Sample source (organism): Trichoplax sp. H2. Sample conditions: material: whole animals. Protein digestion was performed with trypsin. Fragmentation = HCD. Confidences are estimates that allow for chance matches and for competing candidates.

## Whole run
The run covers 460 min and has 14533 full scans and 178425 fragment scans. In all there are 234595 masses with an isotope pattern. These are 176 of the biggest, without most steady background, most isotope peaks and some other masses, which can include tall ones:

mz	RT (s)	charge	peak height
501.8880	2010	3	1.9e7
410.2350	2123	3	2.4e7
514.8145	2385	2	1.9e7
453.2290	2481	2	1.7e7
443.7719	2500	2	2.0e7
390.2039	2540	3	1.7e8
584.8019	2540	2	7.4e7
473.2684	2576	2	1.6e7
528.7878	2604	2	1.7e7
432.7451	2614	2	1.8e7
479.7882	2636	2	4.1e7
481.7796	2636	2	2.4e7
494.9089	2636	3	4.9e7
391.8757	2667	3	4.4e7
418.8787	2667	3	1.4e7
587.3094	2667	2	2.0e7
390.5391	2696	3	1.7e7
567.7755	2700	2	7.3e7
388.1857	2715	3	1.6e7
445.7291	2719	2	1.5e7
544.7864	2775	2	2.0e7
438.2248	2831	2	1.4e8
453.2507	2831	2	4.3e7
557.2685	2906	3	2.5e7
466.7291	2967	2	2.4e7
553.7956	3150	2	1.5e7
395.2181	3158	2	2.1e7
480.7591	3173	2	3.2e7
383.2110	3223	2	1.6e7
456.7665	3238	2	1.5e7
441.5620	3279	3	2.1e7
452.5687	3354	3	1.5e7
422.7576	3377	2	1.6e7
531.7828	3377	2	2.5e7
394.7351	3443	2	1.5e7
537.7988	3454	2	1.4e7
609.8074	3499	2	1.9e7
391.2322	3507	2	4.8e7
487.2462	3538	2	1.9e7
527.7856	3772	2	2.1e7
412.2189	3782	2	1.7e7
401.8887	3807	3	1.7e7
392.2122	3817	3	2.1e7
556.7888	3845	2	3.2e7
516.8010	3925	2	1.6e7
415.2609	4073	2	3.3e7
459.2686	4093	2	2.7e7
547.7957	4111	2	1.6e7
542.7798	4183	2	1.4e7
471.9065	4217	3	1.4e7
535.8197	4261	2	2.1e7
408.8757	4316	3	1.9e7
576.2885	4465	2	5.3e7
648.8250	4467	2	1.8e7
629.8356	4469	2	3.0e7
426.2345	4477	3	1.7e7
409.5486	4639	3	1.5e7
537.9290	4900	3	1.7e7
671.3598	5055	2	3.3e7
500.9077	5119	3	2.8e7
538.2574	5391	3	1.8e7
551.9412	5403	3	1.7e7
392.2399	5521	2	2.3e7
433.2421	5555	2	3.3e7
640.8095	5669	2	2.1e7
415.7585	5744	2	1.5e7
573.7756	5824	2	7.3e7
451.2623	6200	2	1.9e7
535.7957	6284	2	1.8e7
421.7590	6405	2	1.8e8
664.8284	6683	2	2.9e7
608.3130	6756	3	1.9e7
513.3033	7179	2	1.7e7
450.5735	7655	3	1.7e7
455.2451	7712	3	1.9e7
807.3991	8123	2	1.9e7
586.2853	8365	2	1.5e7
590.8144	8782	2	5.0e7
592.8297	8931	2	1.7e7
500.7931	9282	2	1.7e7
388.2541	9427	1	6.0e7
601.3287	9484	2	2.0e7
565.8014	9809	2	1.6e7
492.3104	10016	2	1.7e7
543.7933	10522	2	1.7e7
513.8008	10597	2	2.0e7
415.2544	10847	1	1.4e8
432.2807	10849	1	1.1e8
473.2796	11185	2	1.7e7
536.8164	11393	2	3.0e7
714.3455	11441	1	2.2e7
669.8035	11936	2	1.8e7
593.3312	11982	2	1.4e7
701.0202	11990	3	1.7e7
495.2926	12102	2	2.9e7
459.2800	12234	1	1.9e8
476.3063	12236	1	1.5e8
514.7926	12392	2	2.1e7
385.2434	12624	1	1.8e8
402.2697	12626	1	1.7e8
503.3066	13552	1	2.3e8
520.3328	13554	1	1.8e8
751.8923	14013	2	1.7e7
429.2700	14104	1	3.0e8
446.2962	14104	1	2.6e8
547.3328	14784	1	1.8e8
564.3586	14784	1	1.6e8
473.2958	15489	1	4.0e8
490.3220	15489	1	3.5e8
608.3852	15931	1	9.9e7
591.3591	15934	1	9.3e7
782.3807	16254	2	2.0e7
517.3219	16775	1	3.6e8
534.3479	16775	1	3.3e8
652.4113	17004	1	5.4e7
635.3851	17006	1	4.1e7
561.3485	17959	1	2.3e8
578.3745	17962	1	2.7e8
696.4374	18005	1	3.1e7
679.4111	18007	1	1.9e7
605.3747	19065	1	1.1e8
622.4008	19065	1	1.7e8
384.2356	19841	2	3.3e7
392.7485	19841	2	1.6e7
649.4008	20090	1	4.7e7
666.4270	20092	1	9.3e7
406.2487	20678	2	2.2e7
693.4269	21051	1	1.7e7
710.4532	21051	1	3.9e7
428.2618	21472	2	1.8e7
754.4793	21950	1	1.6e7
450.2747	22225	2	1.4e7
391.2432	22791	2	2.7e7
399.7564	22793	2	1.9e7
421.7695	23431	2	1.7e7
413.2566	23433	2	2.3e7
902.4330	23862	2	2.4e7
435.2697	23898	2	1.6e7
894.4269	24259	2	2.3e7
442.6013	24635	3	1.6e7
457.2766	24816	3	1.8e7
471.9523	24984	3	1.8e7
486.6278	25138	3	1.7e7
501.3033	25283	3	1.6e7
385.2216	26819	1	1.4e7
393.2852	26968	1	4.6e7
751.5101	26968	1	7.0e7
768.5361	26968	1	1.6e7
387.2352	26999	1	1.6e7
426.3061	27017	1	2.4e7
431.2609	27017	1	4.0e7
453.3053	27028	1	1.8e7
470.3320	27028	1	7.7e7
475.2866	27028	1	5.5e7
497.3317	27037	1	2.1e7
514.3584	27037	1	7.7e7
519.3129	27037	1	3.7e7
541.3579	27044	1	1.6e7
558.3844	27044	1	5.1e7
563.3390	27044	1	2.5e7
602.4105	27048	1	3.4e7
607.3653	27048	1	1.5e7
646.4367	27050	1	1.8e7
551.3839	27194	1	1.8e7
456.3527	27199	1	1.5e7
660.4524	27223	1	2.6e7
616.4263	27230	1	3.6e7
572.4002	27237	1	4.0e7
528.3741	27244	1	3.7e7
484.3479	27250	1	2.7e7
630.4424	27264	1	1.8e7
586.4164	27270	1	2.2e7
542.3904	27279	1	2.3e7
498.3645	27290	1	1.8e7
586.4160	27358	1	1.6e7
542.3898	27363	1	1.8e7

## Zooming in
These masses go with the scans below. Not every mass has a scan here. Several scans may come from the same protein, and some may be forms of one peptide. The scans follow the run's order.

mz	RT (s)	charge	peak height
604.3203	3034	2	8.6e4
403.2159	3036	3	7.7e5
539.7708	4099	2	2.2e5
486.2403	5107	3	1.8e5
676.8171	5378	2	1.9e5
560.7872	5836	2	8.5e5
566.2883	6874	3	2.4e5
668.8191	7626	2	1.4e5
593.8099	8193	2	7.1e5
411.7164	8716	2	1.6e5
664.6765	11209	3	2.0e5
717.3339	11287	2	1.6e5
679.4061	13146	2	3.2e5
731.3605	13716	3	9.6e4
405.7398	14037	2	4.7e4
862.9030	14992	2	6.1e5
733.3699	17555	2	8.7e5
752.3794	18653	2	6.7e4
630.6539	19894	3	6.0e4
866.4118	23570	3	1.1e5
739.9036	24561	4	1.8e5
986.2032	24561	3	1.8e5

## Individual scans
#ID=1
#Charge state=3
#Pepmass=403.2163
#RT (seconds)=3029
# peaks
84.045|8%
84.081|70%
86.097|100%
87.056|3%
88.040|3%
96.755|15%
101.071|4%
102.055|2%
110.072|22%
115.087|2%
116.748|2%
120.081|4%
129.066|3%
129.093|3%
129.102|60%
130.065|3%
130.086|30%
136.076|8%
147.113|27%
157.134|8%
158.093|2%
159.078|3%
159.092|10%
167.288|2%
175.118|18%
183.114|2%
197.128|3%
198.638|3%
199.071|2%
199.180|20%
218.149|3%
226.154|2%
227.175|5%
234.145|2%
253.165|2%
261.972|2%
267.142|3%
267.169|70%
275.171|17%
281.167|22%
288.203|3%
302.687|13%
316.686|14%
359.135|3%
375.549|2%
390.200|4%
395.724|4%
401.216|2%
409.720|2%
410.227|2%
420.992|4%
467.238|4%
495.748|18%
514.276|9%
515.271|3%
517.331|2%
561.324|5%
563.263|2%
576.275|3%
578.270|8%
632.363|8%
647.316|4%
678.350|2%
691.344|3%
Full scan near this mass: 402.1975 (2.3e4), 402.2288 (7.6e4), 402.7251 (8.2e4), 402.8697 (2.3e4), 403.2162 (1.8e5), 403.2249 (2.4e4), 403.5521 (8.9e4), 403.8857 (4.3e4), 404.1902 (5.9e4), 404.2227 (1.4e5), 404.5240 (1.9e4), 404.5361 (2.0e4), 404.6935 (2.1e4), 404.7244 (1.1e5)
Identified fragments: Imm-L/I at 86.097; Imm-K-17 at 84.081; y(1)-18 at 129.102; y(1)-17 at 130.086; y(1) at 147.113; Imm-H at 110.072; b(5)(2+) at 281.167; b(9)(2+) at 495.748; y(3) at 275.171; b(6)(2+) at 316.686; Imm-W at 159.092; b(6) at 632.363; b(5) at 561.324; internal GA-28 at 101.071; y(6) at 647.316; b(8)(2+) at 467.238; y(4) at 390.200; internal WDG at 359.135; internal GA at 129.066; y(2) at 218.149; y(5) at 576.275; Imm-D at 88.040; b(7)(2+) at 409.720; b(7)-17(2+) at 401.216; b(2)-17 at 253.165
Best match: LRGPHAWDGAK
Estimated confidence: 0.99
From: Flavin-containing monooxygenase (TRIADDRAFT_50681, B3S5B7, Trichoplax adhaerens)

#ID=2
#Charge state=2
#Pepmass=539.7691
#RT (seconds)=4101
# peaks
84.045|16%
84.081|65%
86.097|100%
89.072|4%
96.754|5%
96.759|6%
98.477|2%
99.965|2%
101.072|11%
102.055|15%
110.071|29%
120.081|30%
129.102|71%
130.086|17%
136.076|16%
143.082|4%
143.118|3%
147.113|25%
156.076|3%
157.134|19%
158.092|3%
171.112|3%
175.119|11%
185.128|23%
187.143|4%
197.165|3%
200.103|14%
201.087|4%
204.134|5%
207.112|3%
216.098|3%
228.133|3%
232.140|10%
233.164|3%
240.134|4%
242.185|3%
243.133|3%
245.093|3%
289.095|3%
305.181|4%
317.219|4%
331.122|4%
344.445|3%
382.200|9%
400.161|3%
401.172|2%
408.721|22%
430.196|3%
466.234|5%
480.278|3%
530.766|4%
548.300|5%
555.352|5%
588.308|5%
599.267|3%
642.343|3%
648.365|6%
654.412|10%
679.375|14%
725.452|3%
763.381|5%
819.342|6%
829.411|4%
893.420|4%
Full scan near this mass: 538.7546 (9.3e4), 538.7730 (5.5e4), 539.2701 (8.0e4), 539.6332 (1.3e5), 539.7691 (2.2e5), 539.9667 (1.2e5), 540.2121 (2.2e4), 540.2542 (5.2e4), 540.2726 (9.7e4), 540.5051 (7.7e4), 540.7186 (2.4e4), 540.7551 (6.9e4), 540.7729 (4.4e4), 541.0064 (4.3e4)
Identified fragments: Imm-L/I at 86.097; y(1)-18 at 129.102; Imm-K-17 at 84.081; Imm-F at 120.081; Imm-H at 110.071; y(1) at 147.113; y(7)(2+) at 408.721; y(1)-17 at 130.086; Imm-Q-17 at 84.045; Imm-Y at 136.076; internal AQ at 200.103; y(6) at 679.375; Imm-Q at 101.072; b(7) at 819.342; y(8)(2+) at 466.234; precursor-18(2+) at 530.766; y(3) at 317.219; b(2)-18 at 245.093; internal GL at 171.112; internal GL-28 at 143.118; b(3) at 400.161; y(2)-18 at 242.185; y(4) at 480.278; b(7)-18(2+) at 401.172
Best match: FDHAQYGLK
Estimated confidence: 0.99
From: Flavin-containing monooxygenase (TRIADDRAFT_50681, B3S5B7, Trichoplax adhaerens)

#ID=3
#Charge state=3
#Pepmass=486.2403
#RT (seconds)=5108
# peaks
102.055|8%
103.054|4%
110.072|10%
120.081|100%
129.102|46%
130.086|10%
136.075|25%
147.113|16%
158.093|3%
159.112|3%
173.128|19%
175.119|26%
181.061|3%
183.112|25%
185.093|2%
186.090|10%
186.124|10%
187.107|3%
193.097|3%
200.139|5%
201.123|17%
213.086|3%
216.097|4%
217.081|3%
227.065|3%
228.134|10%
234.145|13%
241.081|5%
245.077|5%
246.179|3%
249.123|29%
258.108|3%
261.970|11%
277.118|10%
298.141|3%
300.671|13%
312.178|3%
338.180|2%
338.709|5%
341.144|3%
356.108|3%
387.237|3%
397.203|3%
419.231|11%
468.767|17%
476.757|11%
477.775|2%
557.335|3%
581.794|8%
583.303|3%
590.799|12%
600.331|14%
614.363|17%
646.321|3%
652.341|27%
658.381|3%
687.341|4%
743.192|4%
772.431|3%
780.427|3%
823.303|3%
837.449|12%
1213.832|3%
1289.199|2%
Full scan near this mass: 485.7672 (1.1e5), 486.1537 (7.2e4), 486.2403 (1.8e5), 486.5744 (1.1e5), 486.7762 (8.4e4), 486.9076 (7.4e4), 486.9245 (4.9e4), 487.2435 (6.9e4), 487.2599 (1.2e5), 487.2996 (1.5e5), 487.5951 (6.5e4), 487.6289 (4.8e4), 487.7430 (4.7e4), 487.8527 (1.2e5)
Identified fragments: Imm-F at 120.081; a(2) at 249.123; y(6) at 652.341; y(1) at 175.119; Imm-Y at 136.075; internal TV-18 at 183.112; internal TV-28 at 173.128; y(9)(2+) at 468.767; internal TV at 201.123; y(11)(2+) at 590.799; y(8) at 837.449; y(8)(2+) at 419.231; b(2) at 277.118; internal GK at 186.124; y(11)-18(2+) at 581.794; Imm-E at 102.055; internal ED at 245.077; internal GGT at 216.097; y(12)-18(2+) at 646.321; internal ED-28 at 217.081; y(1)-17 at 158.093; internal ED-18 at 227.065; y(7) at 780.427; y(2) at 338.180
Best match: FEEDVGKGGTVYR
Estimated confidence: 0.99
From: Flavin-containing monooxygenase (TRIADDRAFT_50681, B3S5B7, Trichoplax adhaerens)

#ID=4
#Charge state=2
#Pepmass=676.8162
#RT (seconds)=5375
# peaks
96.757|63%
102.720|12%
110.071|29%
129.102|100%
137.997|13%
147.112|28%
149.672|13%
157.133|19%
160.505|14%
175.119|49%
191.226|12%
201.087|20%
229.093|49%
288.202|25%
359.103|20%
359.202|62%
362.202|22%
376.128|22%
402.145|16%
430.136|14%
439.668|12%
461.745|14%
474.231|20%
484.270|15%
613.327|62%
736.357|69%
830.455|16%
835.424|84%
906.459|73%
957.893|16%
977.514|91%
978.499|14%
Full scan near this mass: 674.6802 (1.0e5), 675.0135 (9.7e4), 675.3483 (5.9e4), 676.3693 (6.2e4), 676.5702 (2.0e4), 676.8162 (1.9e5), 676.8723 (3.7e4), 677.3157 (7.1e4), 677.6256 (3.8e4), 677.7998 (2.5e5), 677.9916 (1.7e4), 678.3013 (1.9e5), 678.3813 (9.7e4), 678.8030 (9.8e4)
Identified fragments: y(9) at 977.514; y(7) at 835.424; y(8) at 906.459; y(6) at 736.357; y(3) at 359.202; b(2) at 229.093; y(1) at 175.119; b(3) at 376.128; b(3)-17 at 359.103; y(4) at 474.231; b(4)-17 at 430.136
Best match: NNM(ox)AAVYVDSPR
Estimated confidence: 0.99
From: Flavin-containing monooxygenase (TRIADDRAFT_50681, B3S5B7, Trichoplax adhaerens)

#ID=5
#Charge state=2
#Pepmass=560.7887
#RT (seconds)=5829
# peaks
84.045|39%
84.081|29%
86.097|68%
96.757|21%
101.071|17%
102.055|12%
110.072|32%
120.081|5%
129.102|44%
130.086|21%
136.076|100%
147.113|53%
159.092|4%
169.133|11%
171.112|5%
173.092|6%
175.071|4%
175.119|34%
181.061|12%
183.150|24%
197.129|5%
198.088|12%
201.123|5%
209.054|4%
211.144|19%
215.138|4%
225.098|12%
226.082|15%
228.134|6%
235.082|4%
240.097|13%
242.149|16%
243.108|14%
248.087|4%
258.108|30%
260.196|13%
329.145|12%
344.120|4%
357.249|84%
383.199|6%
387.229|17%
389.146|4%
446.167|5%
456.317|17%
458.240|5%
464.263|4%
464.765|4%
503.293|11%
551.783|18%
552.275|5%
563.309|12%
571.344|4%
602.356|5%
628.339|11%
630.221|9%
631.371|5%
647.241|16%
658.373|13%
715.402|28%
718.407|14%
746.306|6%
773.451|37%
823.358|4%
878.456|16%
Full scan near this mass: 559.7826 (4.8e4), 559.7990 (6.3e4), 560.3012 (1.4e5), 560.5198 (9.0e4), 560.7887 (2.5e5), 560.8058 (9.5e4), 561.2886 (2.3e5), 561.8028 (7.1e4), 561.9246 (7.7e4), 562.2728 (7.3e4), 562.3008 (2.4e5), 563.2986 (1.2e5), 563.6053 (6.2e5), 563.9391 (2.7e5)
Identified fragments: Imm-Y at 136.076; y(3) at 357.249; Imm-L/I at 86.097; y(1) at 147.113; y(1)-18 at 129.102; Imm-Q-17 at 84.045; Imm-K-17 at 84.081; y(7) at 715.402; internal PL-28 at 183.150; y(1)-17 at 130.086; internal PL at 211.144; precursor-18(2+) at 551.783; y(4) at 456.317; a(1) at 101.071; y(8) at 878.456; b(6)-18 at 647.241; b(2)-17 at 226.082; b(2) at 243.108; y(2) at 260.196; y(6) at 658.373; b(2)-18 at 225.098; internal VP-28 at 169.133; b(7)-18 at 746.306; internal VP at 197.129; precursor-17(2+) at 552.275; b(4)-17 at 446.167; b(3)-17 at 389.146; y(5) at 571.344
Best match: QNYGSDVPLK
Estimated confidence: 0.90
From: Proteasome subunit alpha type (TRIADDRAFT_63422, B3SAI5, Trichoplax adhaerens)

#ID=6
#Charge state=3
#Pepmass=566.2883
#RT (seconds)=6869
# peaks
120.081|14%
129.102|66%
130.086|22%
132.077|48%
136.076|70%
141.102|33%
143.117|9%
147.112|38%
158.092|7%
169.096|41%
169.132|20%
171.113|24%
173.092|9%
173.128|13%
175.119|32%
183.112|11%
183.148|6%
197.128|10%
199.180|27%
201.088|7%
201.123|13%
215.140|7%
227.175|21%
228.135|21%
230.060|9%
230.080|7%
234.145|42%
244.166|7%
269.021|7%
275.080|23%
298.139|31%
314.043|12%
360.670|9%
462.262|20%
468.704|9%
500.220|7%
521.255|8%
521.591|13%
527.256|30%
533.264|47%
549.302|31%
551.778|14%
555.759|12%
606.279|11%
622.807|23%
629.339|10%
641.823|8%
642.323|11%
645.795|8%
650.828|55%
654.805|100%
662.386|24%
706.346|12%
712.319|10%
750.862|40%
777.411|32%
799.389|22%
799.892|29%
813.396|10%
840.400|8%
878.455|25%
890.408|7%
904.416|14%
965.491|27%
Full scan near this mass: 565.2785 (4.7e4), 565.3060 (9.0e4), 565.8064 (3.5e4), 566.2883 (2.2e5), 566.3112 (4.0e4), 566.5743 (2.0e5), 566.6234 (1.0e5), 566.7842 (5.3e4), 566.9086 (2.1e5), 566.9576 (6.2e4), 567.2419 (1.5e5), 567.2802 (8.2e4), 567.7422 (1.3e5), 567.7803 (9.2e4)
Identified fragments: y(12)(2+) at 650.828; y(15)(3+) at 533.264; y(14)(2+) at 750.862; y(7) at 777.411; y(1) at 175.119; internal PAE at 298.139; y(5) at 549.302; y(15)(2+) isotope at 799.892; y(9) at 965.491; y(8) at 878.455; y(6) at 662.386; y(15)(2+) at 799.389; y(4) at 462.262; a(2) at 169.132; y(10)(2+) at 551.778; y(13)-18(2+) at 706.346; y(12)-17(2+) at 642.323; b(2) at 197.128; y(12)-18(2+) at 641.823; y(1)-17 at 158.092
Best match: VPAEPTHSTDLSSLSR
Estimated confidence: 0.99
From: E3 ubiquitin-protein ligase MARCHF5 (TRIADDRAFT_58535, B3S2Z0, Trichoplax adhaerens)

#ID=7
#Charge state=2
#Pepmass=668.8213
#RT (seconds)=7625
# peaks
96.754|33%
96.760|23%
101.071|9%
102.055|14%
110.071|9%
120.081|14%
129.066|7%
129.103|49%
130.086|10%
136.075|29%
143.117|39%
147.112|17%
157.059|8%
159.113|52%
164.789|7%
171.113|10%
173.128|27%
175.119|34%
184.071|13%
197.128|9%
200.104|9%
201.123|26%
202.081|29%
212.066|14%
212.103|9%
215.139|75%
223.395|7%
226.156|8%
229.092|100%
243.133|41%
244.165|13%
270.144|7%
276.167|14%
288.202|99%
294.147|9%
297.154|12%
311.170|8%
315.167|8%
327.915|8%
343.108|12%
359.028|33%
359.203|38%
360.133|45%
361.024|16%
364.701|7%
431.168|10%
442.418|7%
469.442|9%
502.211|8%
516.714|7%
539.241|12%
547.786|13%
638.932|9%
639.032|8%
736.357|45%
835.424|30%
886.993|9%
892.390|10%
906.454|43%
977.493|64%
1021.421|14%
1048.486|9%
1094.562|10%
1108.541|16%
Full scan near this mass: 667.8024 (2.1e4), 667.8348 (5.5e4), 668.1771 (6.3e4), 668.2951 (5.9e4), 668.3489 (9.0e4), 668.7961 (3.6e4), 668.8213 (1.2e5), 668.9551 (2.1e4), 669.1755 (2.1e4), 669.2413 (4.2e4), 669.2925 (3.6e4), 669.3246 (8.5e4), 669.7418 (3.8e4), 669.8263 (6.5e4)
Compared with scan 4, this peptide measures about 15.99 Da lighter. Recurring here: scan 4's b(2), y(1), y(3), y(6), y(7), y(8) and y(9). Shifted by that mass: scan 4's b(3) to 360.133.
Identified fragments: b(2) at 229.092; y(9) at 977.493; b(3) at 360.133; y(6) at 736.357; y(8) at 906.454; y(3) at 359.203; y(1) at 175.119; y(7) at 835.424; Imm-Y at 136.075; y(10) at 1108.541; b(2)-17 at 212.066; b(3)-17 at 343.108; b(4) at 431.168; b(5) at 502.211
Best match: NNMAAVYVDSPR
Estimated confidence: 0.99
From: Flavin-containing monooxygenase (TRIADDRAFT_50681, B3S5B7, Trichoplax adhaerens)

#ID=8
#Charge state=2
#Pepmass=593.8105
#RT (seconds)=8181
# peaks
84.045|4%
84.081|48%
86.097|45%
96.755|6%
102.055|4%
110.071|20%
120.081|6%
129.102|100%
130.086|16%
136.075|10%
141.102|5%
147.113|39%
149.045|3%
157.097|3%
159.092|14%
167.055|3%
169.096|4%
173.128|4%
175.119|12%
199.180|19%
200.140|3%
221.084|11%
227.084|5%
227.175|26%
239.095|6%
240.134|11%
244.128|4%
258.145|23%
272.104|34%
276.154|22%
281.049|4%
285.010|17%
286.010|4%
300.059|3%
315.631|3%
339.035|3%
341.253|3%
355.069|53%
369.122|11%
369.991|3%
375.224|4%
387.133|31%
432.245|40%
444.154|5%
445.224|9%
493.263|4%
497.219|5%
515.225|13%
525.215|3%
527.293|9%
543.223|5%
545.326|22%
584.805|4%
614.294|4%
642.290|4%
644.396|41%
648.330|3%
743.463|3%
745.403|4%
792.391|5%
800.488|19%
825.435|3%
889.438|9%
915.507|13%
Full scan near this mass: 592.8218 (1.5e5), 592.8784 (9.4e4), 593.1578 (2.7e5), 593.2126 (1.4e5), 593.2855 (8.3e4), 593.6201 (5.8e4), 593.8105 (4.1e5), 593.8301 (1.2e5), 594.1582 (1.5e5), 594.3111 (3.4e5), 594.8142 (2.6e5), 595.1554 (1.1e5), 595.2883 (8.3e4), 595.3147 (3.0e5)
Identified fragments: y(1)-18 at 129.102; Imm-K-17 at 84.081; Imm-L/I at 86.097; y(6) at 644.396; y(4) at 432.245; y(1) at 147.113; b(2) at 272.104; b(3) at 387.133; y(2)-18 at 258.145; y(5) at 545.326; y(2) at 276.154; y(8) at 800.488; y(1)-17 at 130.086; a(5) at 515.225; y(9) at 915.507; b(3)-18 at 369.122; b(5) at 543.223; b(4) at 444.154; a(6) at 614.294; y(3) at 375.224; precursor-18(2+) at 584.805; Imm-E-18 at 84.045; b(6) at 642.290; Imm-E at 102.055; internal KD at 244.128; b(5)-18 at 525.215; y(7) at 743.463; internal GV at 157.097
Best match: C(pyrocam)KDGVVIGVEK
Estimated confidence: 0.75
From: Proteasome subunit alpha type (TRIADDRAFT_63422, B3SAI5, Trichoplax adhaerens), if the peptide is right

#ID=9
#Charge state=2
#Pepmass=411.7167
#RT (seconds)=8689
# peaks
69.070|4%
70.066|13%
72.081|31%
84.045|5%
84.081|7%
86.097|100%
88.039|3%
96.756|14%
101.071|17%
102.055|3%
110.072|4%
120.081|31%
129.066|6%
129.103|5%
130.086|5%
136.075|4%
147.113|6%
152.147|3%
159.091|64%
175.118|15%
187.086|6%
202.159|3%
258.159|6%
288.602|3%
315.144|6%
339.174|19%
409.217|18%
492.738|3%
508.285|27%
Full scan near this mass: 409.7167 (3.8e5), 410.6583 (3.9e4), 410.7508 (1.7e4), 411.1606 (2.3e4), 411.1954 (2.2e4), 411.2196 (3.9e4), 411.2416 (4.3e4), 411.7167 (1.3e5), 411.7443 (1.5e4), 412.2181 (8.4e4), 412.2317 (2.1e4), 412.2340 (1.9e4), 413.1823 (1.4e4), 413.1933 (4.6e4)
Identified fragments: Imm-W at 159.091; Imm-V at 72.081; Imm-F at 120.081; y(4) at 508.285; y(5)-17(2+) at 339.174; y(3) at 409.217; a(2) at 101.071; y(1) at 175.118; b(2) at 129.066; b(3) at 315.144
Best match: GAWVFSR
Estimated confidence: 0.90
From: Flavin-containing monooxygenase (TRIADDRAFT_50681, B3S5B7, Trichoplax adhaerens)

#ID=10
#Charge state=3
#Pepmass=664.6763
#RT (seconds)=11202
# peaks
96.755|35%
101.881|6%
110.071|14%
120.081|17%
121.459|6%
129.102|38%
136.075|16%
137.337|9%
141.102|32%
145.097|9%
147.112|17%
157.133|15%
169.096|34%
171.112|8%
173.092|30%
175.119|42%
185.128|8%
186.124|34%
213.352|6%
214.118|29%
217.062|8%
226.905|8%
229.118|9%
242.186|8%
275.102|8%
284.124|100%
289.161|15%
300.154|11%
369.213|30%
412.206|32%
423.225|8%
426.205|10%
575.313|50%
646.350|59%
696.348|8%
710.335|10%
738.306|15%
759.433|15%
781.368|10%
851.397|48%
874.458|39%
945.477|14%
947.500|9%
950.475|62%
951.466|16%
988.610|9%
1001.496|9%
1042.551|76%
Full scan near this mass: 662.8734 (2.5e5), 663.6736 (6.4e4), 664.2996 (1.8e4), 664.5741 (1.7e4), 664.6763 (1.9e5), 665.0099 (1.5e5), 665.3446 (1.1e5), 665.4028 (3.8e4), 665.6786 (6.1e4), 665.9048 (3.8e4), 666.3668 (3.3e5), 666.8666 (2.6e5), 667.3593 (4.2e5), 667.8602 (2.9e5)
Identified fragments: internal PAD at 284.124; y(10) at 1042.551; b(9) at 950.475; y(6) at 646.350; y(5) at 575.313; b(8) at 851.397; y(1) at 175.119; y(8) at 874.458; internal PA at 169.096; internal PA-28 at 141.102; b(2) at 173.092; internal IA-28 at 157.133; y(7) at 759.433; b(7) at 738.306; Imm-H at 110.071; internal ADI at 300.154; b(8)(2+) at 426.205; internal DI at 229.118; a(2) at 145.097; internal IA at 185.128
Best match: ATNGEHQLVPADIASEAIR
Estimated confidence: 0.99
From: Proteasome subunit alpha type (TRIADDRAFT_63422, B3SAI5, Trichoplax adhaerens)

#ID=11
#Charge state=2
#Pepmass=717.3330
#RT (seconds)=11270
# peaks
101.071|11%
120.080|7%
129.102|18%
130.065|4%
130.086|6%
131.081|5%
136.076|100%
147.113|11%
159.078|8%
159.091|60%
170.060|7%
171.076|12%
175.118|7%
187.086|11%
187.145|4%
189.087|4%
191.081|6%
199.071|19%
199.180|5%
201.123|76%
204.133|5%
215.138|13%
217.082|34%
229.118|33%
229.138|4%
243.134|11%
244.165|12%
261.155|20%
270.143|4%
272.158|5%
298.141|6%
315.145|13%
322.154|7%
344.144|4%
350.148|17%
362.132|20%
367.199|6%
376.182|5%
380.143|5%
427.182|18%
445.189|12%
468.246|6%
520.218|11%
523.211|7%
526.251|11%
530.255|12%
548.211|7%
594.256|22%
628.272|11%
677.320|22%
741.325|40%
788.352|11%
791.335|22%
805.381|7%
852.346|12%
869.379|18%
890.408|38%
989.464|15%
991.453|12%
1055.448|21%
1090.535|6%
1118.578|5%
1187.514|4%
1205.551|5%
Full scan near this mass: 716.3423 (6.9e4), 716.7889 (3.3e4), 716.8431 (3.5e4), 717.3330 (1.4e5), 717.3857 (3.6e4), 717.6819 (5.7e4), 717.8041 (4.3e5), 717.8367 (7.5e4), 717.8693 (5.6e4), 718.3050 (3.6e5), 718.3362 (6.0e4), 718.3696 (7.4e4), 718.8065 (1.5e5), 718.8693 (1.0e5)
Identified fragments: Imm-Y at 136.076; a(2) at 201.123; y(7) at 890.408; b(2) at 229.118; y(6) at 791.335; y(1)-18 at 129.102; b(4)-18 at 427.182; y(8) at 989.464; b(4) at 445.189; y(1) at 147.113; y(5) at 628.272; b(5)-18 at 526.251; y(4) at 468.246; y(9) at 1090.535; y(1)-17 at 130.086; y(3) at 367.199; y(10) at 1205.551; b(3) at 344.144
Best match: DIDTVVYC(cam)TGYK
Estimated confidence: 0.99
From: Flavin-containing monooxygenase (TRIADDRAFT_50681, B3S5B7, Trichoplax adhaerens)
Another precursor seems to contribute: ESYWQFAM(ox)DGGK (2+), giving y(2) at 204.133; b(2) at 217.082; y(3) at 261.155; y(4) at 376.182; b(3) at 380.143; y(6) at 594.256; y(7) at 741.325; y(8) at 869.379

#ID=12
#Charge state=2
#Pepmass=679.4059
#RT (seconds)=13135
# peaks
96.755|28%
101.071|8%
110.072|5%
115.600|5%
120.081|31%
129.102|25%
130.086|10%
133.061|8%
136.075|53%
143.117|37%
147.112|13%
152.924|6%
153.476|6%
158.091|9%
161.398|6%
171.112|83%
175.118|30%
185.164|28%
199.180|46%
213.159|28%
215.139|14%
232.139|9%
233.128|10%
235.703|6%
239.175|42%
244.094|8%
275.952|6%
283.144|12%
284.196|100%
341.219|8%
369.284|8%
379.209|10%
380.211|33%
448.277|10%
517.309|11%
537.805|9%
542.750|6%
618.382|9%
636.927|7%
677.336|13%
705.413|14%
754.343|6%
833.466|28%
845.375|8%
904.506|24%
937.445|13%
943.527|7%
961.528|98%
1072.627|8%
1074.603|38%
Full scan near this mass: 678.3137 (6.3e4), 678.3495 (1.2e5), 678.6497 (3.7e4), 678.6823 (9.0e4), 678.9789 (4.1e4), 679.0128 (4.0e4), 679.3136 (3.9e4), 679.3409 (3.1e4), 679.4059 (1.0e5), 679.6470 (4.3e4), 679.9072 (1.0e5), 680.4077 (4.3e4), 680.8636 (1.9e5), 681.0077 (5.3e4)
Identified fragments: b(3) at 284.196; y(11) at 961.528; b(2) at 171.112; y(12) at 1074.603; a(2) at 143.117; y(8)-17(2+) at 380.211; y(9) at 833.466; y(1)-18 at 129.102; y(10) at 904.506; internal LT at 215.139; y(7) at 705.413; y(1) at 147.112; y(1)-17 at 130.086; y(4) at 448.277; y(6) at 618.382; y(12)(2+) at 537.805; y(11)-18 at 943.527
Best match: VAIIGAGASGLTSLK
Estimated confidence: 0.99
From: Flavin-containing monooxygenase (TRIADDRAFT_50681, B3S5B7, Trichoplax adhaerens)

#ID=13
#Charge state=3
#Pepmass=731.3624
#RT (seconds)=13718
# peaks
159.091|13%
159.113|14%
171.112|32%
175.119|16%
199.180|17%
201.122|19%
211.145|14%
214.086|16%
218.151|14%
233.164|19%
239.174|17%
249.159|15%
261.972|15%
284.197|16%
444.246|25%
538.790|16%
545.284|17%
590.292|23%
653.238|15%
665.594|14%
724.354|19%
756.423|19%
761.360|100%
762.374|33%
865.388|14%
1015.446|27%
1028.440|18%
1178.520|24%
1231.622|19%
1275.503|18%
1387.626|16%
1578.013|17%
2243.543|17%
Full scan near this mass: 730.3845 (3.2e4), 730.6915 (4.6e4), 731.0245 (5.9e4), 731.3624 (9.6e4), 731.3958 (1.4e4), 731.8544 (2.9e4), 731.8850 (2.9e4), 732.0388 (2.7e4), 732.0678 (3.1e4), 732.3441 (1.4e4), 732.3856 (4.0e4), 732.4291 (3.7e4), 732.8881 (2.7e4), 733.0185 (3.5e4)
Identified fragments: nothing assigned
Best match: unassigned

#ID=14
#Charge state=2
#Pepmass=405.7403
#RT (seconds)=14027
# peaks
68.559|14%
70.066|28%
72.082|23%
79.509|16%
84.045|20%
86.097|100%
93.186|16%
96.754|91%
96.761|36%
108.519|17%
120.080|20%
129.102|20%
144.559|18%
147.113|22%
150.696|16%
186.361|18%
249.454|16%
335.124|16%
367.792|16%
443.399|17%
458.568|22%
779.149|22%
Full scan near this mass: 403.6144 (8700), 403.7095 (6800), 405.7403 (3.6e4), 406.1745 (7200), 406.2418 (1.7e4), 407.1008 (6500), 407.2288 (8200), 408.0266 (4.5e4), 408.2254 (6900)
Identified fragments: nothing assigned
Best match: no confident match

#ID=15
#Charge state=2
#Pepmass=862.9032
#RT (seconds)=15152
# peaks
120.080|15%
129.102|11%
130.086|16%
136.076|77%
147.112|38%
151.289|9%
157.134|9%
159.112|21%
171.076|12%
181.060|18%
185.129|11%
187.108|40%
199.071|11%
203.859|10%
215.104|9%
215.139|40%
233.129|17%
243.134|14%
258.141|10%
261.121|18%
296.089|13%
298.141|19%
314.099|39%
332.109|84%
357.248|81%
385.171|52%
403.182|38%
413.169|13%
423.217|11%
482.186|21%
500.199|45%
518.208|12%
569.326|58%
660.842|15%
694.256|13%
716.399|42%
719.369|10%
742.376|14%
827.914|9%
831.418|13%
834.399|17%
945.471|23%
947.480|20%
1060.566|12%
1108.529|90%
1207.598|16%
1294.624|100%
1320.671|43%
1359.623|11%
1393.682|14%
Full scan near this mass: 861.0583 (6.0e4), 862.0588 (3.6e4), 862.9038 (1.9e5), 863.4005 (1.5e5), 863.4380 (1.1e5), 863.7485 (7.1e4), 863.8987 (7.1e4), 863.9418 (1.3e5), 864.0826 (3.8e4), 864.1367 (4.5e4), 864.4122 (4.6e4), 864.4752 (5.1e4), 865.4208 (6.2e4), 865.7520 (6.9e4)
Identified fragments: y(11) at 1294.624; y(9) at 1108.529; b(3) at 332.109; y(3) at 357.248; Imm-Y at 136.076; y(5) at 569.326; b(5)-18 at 500.199; y(6) at 716.399; internal VS at 187.108; b(3)-18 at 314.099; y(1) at 147.112; y(8) at 945.471; internal VS-28 at 159.112; y(10) at 1207.598; y(1)-17 at 130.086; Imm-F at 120.080; y(12) at 1393.682; b(4)-18 at 413.169; y(7) at 831.418; b(5) at 518.208; b(2)-18 at 199.071; y(1)-18 at 129.102; internal DV at 215.104
Best match: ESDVSVYNDFPDPIK
Estimated confidence: 0.99
From: Rab7 protein (TRIADDRAFT_20105, B3RID8, Trichoplax adhaerens)
Another precursor seems to contribute: EIYPYILDQTSEVR (2+), giving b(2) at 243.134; y(6) at 719.369; y(8) at 947.480; y(9) at 1060.566; y(11) at 1320.671

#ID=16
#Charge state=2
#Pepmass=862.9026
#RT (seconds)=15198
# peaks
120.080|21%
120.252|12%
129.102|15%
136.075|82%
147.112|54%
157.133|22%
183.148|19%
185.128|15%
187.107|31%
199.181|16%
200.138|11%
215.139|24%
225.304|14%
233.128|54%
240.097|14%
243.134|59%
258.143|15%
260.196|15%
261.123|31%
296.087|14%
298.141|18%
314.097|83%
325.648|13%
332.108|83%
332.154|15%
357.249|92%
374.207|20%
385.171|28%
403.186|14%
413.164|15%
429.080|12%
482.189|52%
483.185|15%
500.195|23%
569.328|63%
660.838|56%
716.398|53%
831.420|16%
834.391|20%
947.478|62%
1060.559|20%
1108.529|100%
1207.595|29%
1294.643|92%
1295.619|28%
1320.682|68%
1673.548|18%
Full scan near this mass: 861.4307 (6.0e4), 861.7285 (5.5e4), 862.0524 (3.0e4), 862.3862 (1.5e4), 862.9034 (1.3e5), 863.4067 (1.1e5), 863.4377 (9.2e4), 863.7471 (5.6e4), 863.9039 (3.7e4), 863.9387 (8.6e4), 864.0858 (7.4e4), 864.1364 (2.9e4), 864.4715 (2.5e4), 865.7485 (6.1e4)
The same precursor as scan 15. Recurring here: that scan's b(3), y(1), y(3), y(5), y(6), y(7), y(9) and y(10).
Identified fragments: y(9) at 1108.529; y(3) at 357.249; b(3)-18 at 314.097; b(3) at 332.108; Imm-Y at 136.075; y(5) at 569.328; y(1) at 147.112; y(6) at 716.398; internal VS at 187.107; y(10) at 1207.595; b(5)-18 at 500.195; Imm-F at 120.080; y(7) at 831.420; y(2) at 260.196; y(1)-18 at 129.102; b(4)-18 at 413.164
Best match: ESDVSVYNDFPDPIK
Estimated confidence: 0.99
From: Rab7 protein (TRIADDRAFT_20105, B3RID8, Trichoplax adhaerens)

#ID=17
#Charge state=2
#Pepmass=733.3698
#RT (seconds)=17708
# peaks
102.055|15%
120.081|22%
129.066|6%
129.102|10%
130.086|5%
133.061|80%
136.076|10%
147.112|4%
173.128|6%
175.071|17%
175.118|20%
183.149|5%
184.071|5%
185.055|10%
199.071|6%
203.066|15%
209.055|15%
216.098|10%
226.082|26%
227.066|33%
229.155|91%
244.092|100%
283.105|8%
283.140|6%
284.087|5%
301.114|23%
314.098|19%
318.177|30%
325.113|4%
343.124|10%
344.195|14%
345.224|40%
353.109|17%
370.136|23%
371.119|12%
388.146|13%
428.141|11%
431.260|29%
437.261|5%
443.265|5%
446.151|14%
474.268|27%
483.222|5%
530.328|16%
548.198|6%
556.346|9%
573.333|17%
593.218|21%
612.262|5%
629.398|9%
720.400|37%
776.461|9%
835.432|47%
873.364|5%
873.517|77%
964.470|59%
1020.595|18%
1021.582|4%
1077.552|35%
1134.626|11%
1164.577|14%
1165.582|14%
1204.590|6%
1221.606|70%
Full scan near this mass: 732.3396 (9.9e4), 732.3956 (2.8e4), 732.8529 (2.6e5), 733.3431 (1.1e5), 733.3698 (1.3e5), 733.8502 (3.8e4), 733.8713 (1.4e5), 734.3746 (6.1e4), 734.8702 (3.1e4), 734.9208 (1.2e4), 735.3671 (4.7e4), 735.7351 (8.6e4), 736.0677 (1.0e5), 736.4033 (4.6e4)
Identified fragments: y(8) at 873.517; y(3) at 318.177; y(4) at 431.260; Imm-F at 120.081; b(5) at 593.218; b(3)-18 at 314.098; a(2) at 175.071; y(5) at 530.328; Imm-E at 102.055; b(2) at 203.066; b(4) at 446.151; internal PFV at 344.195; b(4)-18 at 428.141; y(10) at 1134.626; b(2)-18 at 185.055; y(1)-18 at 129.102; internal PFVVL at 556.346; y(6) at 629.398; y(7) at 776.461; internal PFVV at 443.265; y(8)(2+) at 437.261; y(1)-17 at 130.086; y(1) at 147.112
Best match: DSENFPFVVLGNK
Estimated confidence: 0.99
From: Rab7 protein (TRIADDRAFT_20105, B3RID8, Trichoplax adhaerens)
Another precursor seems to contribute: DQGSLEDFVEGLR (2+), giving y(1) at 175.118; b(2) at 244.092; b(3) at 301.114; y(3) at 345.224; b(4) at 388.146; y(4) at 474.268; y(5) at 573.333; y(6) at 720.400; y(7) at 835.432; y(8) at 964.470; y(9) at 1077.552; y(11) at 1221.606

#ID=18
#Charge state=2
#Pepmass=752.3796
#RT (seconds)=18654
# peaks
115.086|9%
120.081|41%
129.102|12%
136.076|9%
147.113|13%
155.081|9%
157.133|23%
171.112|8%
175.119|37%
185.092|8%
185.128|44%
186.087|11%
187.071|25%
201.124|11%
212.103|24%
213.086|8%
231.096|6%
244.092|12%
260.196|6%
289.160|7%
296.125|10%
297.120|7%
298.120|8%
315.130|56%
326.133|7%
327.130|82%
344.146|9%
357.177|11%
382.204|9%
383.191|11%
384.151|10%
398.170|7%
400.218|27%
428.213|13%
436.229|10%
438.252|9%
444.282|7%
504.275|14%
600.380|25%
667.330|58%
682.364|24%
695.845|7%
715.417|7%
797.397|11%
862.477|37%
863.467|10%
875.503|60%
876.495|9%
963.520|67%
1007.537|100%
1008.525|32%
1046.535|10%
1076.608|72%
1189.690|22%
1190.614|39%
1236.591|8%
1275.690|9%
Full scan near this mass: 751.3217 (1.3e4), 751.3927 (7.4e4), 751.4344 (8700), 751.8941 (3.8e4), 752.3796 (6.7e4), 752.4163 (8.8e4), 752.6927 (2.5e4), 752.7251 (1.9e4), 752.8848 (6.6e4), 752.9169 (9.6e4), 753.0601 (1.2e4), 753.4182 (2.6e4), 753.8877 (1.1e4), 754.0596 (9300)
Identified fragments: y(8) at 1007.537; internal PGGD at 327.130; y(12)(2+) at 667.330; Imm-F at 120.081; y(1) at 175.119; internal GPG at 212.103; y(5) at 682.364; y(8)(2+) at 504.275; y(6) at 797.397; internal GDPI at 383.191; y(3) at 436.229; b(5) at 382.204; b(2) at 171.112; y(11) at 1236.591; y(2) at 289.160; y(13)(2+) at 695.845
Best match: LGPGGDPIDVFFNR
Estimated confidence: 0.99
From: Flavin-containing monooxygenase (TRIADDRAFT_50681, B3S5B7, Trichoplax adhaerens)
Another precursor seems to contribute: AGGEILTFDQLALR (2+), giving b(3) at 186.087; b(4) at 315.130; b(5) at 428.213; y(5) at 600.380; y(7) at 862.477; y(8) at 963.520; y(9) at 1076.608; y(10) at 1189.690

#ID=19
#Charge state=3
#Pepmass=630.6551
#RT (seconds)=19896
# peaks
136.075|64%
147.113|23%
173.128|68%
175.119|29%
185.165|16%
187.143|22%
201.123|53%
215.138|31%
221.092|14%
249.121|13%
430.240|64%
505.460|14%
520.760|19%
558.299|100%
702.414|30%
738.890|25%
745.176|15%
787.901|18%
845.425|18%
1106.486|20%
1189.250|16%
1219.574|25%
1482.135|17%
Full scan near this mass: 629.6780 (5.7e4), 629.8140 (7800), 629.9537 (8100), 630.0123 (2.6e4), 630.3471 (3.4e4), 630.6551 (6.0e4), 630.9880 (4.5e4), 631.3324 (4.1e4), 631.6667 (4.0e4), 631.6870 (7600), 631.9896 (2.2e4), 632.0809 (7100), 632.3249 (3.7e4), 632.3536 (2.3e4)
Identified fragments: y(5) at 558.299; a(2) at 173.128; y(4) at 430.240; b(2) at 201.123; y(1) at 175.119; b(10) at 1219.574; b(9) at 1106.486; y(13)(2+) at 787.901; y(14)(2+) at 845.425
Best match: SLDGWRDEFLIQASPR
Estimated confidence: 0.90
From: Rab7 protein (TRIADDRAFT_20105, B3RID8, Trichoplax adhaerens)

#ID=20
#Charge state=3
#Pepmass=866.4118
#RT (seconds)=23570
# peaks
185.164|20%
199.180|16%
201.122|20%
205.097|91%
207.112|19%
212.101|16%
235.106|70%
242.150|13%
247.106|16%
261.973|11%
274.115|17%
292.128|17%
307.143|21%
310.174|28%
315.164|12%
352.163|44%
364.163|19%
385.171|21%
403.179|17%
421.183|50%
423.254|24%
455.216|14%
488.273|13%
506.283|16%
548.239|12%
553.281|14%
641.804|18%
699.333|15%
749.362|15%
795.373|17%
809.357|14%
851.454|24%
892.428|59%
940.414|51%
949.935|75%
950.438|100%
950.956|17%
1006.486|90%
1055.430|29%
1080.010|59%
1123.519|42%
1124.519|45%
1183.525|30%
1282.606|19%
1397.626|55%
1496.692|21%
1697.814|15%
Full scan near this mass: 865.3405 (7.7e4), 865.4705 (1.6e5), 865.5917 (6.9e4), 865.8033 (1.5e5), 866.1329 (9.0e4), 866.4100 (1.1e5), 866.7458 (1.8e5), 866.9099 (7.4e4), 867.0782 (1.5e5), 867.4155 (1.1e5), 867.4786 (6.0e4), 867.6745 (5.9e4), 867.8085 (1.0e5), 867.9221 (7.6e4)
Identified fragments: b(17)(2+) at 950.438; b(2) at 205.097; y(17)(2+) at 1006.486; y(16)(2+) at 949.935; internal FS at 235.106; y(18)(2+) at 1080.010; y(15)(2+) at 892.428; y(11) at 1397.626; y(7) at 940.414; b(4)-18 at 421.183; b(3) at 352.163; y(19)(2+) at 1123.519; y(9) at 1183.525; y(8) at 1055.430; y(2) at 310.174; y(3) at 423.254; y(12) at 1496.692; internal SI at 201.122; internal FS-28 at 207.112; y(10) at 1282.606; y(10)(2+) at 641.804; internal GFS-18 at 274.115; internal GFS at 292.128; internal LDSS at 403.179; y(11)(2+) at 699.333; y(6)-17 at 809.357
Best match: FGFSFLDSSIVDVKDNQC(cam)DLYK
Estimated confidence: 0.99
From: Flavin-containing monooxygenase (TRIADDRAFT_50681, B3S5B7, Trichoplax adhaerens)

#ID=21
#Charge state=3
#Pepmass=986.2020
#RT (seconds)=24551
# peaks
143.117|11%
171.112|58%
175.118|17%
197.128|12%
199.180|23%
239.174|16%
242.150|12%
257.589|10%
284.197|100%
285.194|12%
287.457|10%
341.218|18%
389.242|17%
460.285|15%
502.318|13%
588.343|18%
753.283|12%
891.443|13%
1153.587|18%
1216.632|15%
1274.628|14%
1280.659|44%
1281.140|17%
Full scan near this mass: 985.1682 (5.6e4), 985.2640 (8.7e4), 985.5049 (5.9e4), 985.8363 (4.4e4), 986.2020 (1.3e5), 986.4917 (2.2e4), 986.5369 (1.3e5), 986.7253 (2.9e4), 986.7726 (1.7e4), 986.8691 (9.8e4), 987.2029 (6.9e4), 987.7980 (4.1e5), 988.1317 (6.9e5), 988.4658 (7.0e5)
Identified fragments: b(3) at 284.197; b(2) at 171.112; y(25)(2+) at 1280.659; y(3) at 389.242; y(23)(2+) at 1216.632; y(4) at 502.318; internal IGA at 242.150; a(2) at 143.117
Best match: VAIIGAGASGLTSLKEC(cam)LDEGIEAVILEK
Estimated confidence: 0.60
From: Flavin-containing monooxygenase (TRIADDRAFT_50681, B3S5B7, Trichoplax adhaerens), if the peptide is right

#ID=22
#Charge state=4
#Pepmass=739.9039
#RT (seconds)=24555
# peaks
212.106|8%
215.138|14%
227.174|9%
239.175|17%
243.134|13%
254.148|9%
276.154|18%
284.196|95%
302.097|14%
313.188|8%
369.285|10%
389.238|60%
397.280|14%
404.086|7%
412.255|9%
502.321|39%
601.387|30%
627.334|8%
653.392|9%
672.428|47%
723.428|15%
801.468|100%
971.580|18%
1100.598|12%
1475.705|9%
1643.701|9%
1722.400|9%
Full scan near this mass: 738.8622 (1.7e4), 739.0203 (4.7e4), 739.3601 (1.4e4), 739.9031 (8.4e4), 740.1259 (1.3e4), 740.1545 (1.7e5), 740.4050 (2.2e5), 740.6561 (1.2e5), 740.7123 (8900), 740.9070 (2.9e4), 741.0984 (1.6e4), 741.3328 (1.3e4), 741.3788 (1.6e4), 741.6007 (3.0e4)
Identified fragments: y(7) at 801.468; b(3) at 284.196; y(3) at 389.238; y(6) at 672.428; y(4) at 502.321; y(5) at 601.387; y(2) at 276.154; y(9) at 971.580; internal DEG at 302.097; internal LT at 215.138; b(4) at 397.280; internal IE at 243.134; y(10) at 1100.598; a(4) at 369.285; internal II at 227.174; b(8) at 653.392
Best match: VAIIGAGASGLTSLKEC(cam)LDEGIEAVILEK
Estimated confidence: 0.90
From: Flavin-containing monooxygenase (TRIADDRAFT_50681, B3S5B7, Trichoplax adhaerens)

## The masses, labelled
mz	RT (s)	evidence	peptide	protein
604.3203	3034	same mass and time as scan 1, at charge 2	LRGPHAWDGAK	Flavin-containing monooxygenase (B3S5B7)
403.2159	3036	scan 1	LRGPHAWDGAK	Flavin-containing monooxygenase (B3S5B7)
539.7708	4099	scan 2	FDHAQYGLK	Flavin-containing monooxygenase (B3S5B7)
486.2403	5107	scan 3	FEEDVGKGGTVYR	Flavin-containing monooxygenase (B3S5B7)
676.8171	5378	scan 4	NNM(ox)AAVYVDSPR	Flavin-containing monooxygenase (B3S5B7)
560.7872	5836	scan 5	QNYGSDVPLK	Proteasome subunit alpha type (B3SAI5)
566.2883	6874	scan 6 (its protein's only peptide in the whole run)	VPAEPTHSTDLSSLSR	E3 ubiquitin-protein ligase MARCHF5 (B3S2Z0) (rests on one peptide)
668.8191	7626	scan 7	NNMAAVYVDSPR	Flavin-containing monooxygenase (B3S5B7)
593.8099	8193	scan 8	C(pyrocam)KDGVVIGVEK (uncertain)	Proteasome subunit alpha type (B3SAI5), if the peptide is right
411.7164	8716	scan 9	GAWVFSR	Flavin-containing monooxygenase (B3S5B7)
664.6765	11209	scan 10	ATNGEHQLVPADIASEAIR	Proteasome subunit alpha type (B3SAI5)
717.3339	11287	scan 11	DIDTVVYC(cam)TGYK	Flavin-containing monooxygenase (B3S5B7)
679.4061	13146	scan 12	VAIIGAGASGLTSLK	Flavin-containing monooxygenase (B3S5B7)
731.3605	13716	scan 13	not assigned	-
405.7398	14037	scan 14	not assigned	-
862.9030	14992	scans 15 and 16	ESDVSVYNDFPDPIK	Rab7 protein (B3RID8)
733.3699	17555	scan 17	DSENFPFVVLGNK	Rab7 protein (B3RID8)
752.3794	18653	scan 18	LGPGGDPIDVFFNR	Flavin-containing monooxygenase (B3S5B7)
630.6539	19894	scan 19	SLDGWRDEFLIQASPR	Rab7 protein (B3RID8)
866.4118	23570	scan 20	FGFSFLDSSIVDVKDNQC(cam)DLYK	Flavin-containing monooxygenase (B3S5B7)
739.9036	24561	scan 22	VAIIGAGASGLTSLKEC(cam)LDEGIEAVILEK	Flavin-containing monooxygenase (B3S5B7)
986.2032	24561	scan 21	VAIIGAGASGLTSLKEC(cam)LDEGIEAVILEK (uncertain)	Flavin-containing monooxygenase (B3S5B7), if the peptide is right

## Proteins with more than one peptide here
- Scans 1, 2, 3, 4, 7, 9, 11, 12, 18, 20 and 22: 10 peptides of Flavin-containing monooxygenase (TRIADDRAFT_50681, B3S5B7, Trichoplax adhaerens). These scans cover residues 3-31, 41-53, 216-236, 258-266, 315-348, 408-419 and 469-479 of its 528 residues. Scan 21 may belong here too.
- Scans 5 and 10: 2 peptides of Proteasome subunit alpha type (TRIADDRAFT_63422, B3SAI5, Trichoplax adhaerens). These scans cover residues 101-110 and 220-238 of its 252 residues. Scan 8 may belong here too.
- Scans 15, 16, 17 and 19: 3 peptides of Rab7 protein (TRIADDRAFT_20105, B3RID8, Trichoplax adhaerens). These scans cover residues 98-126 and 177-191 of its 205 residues.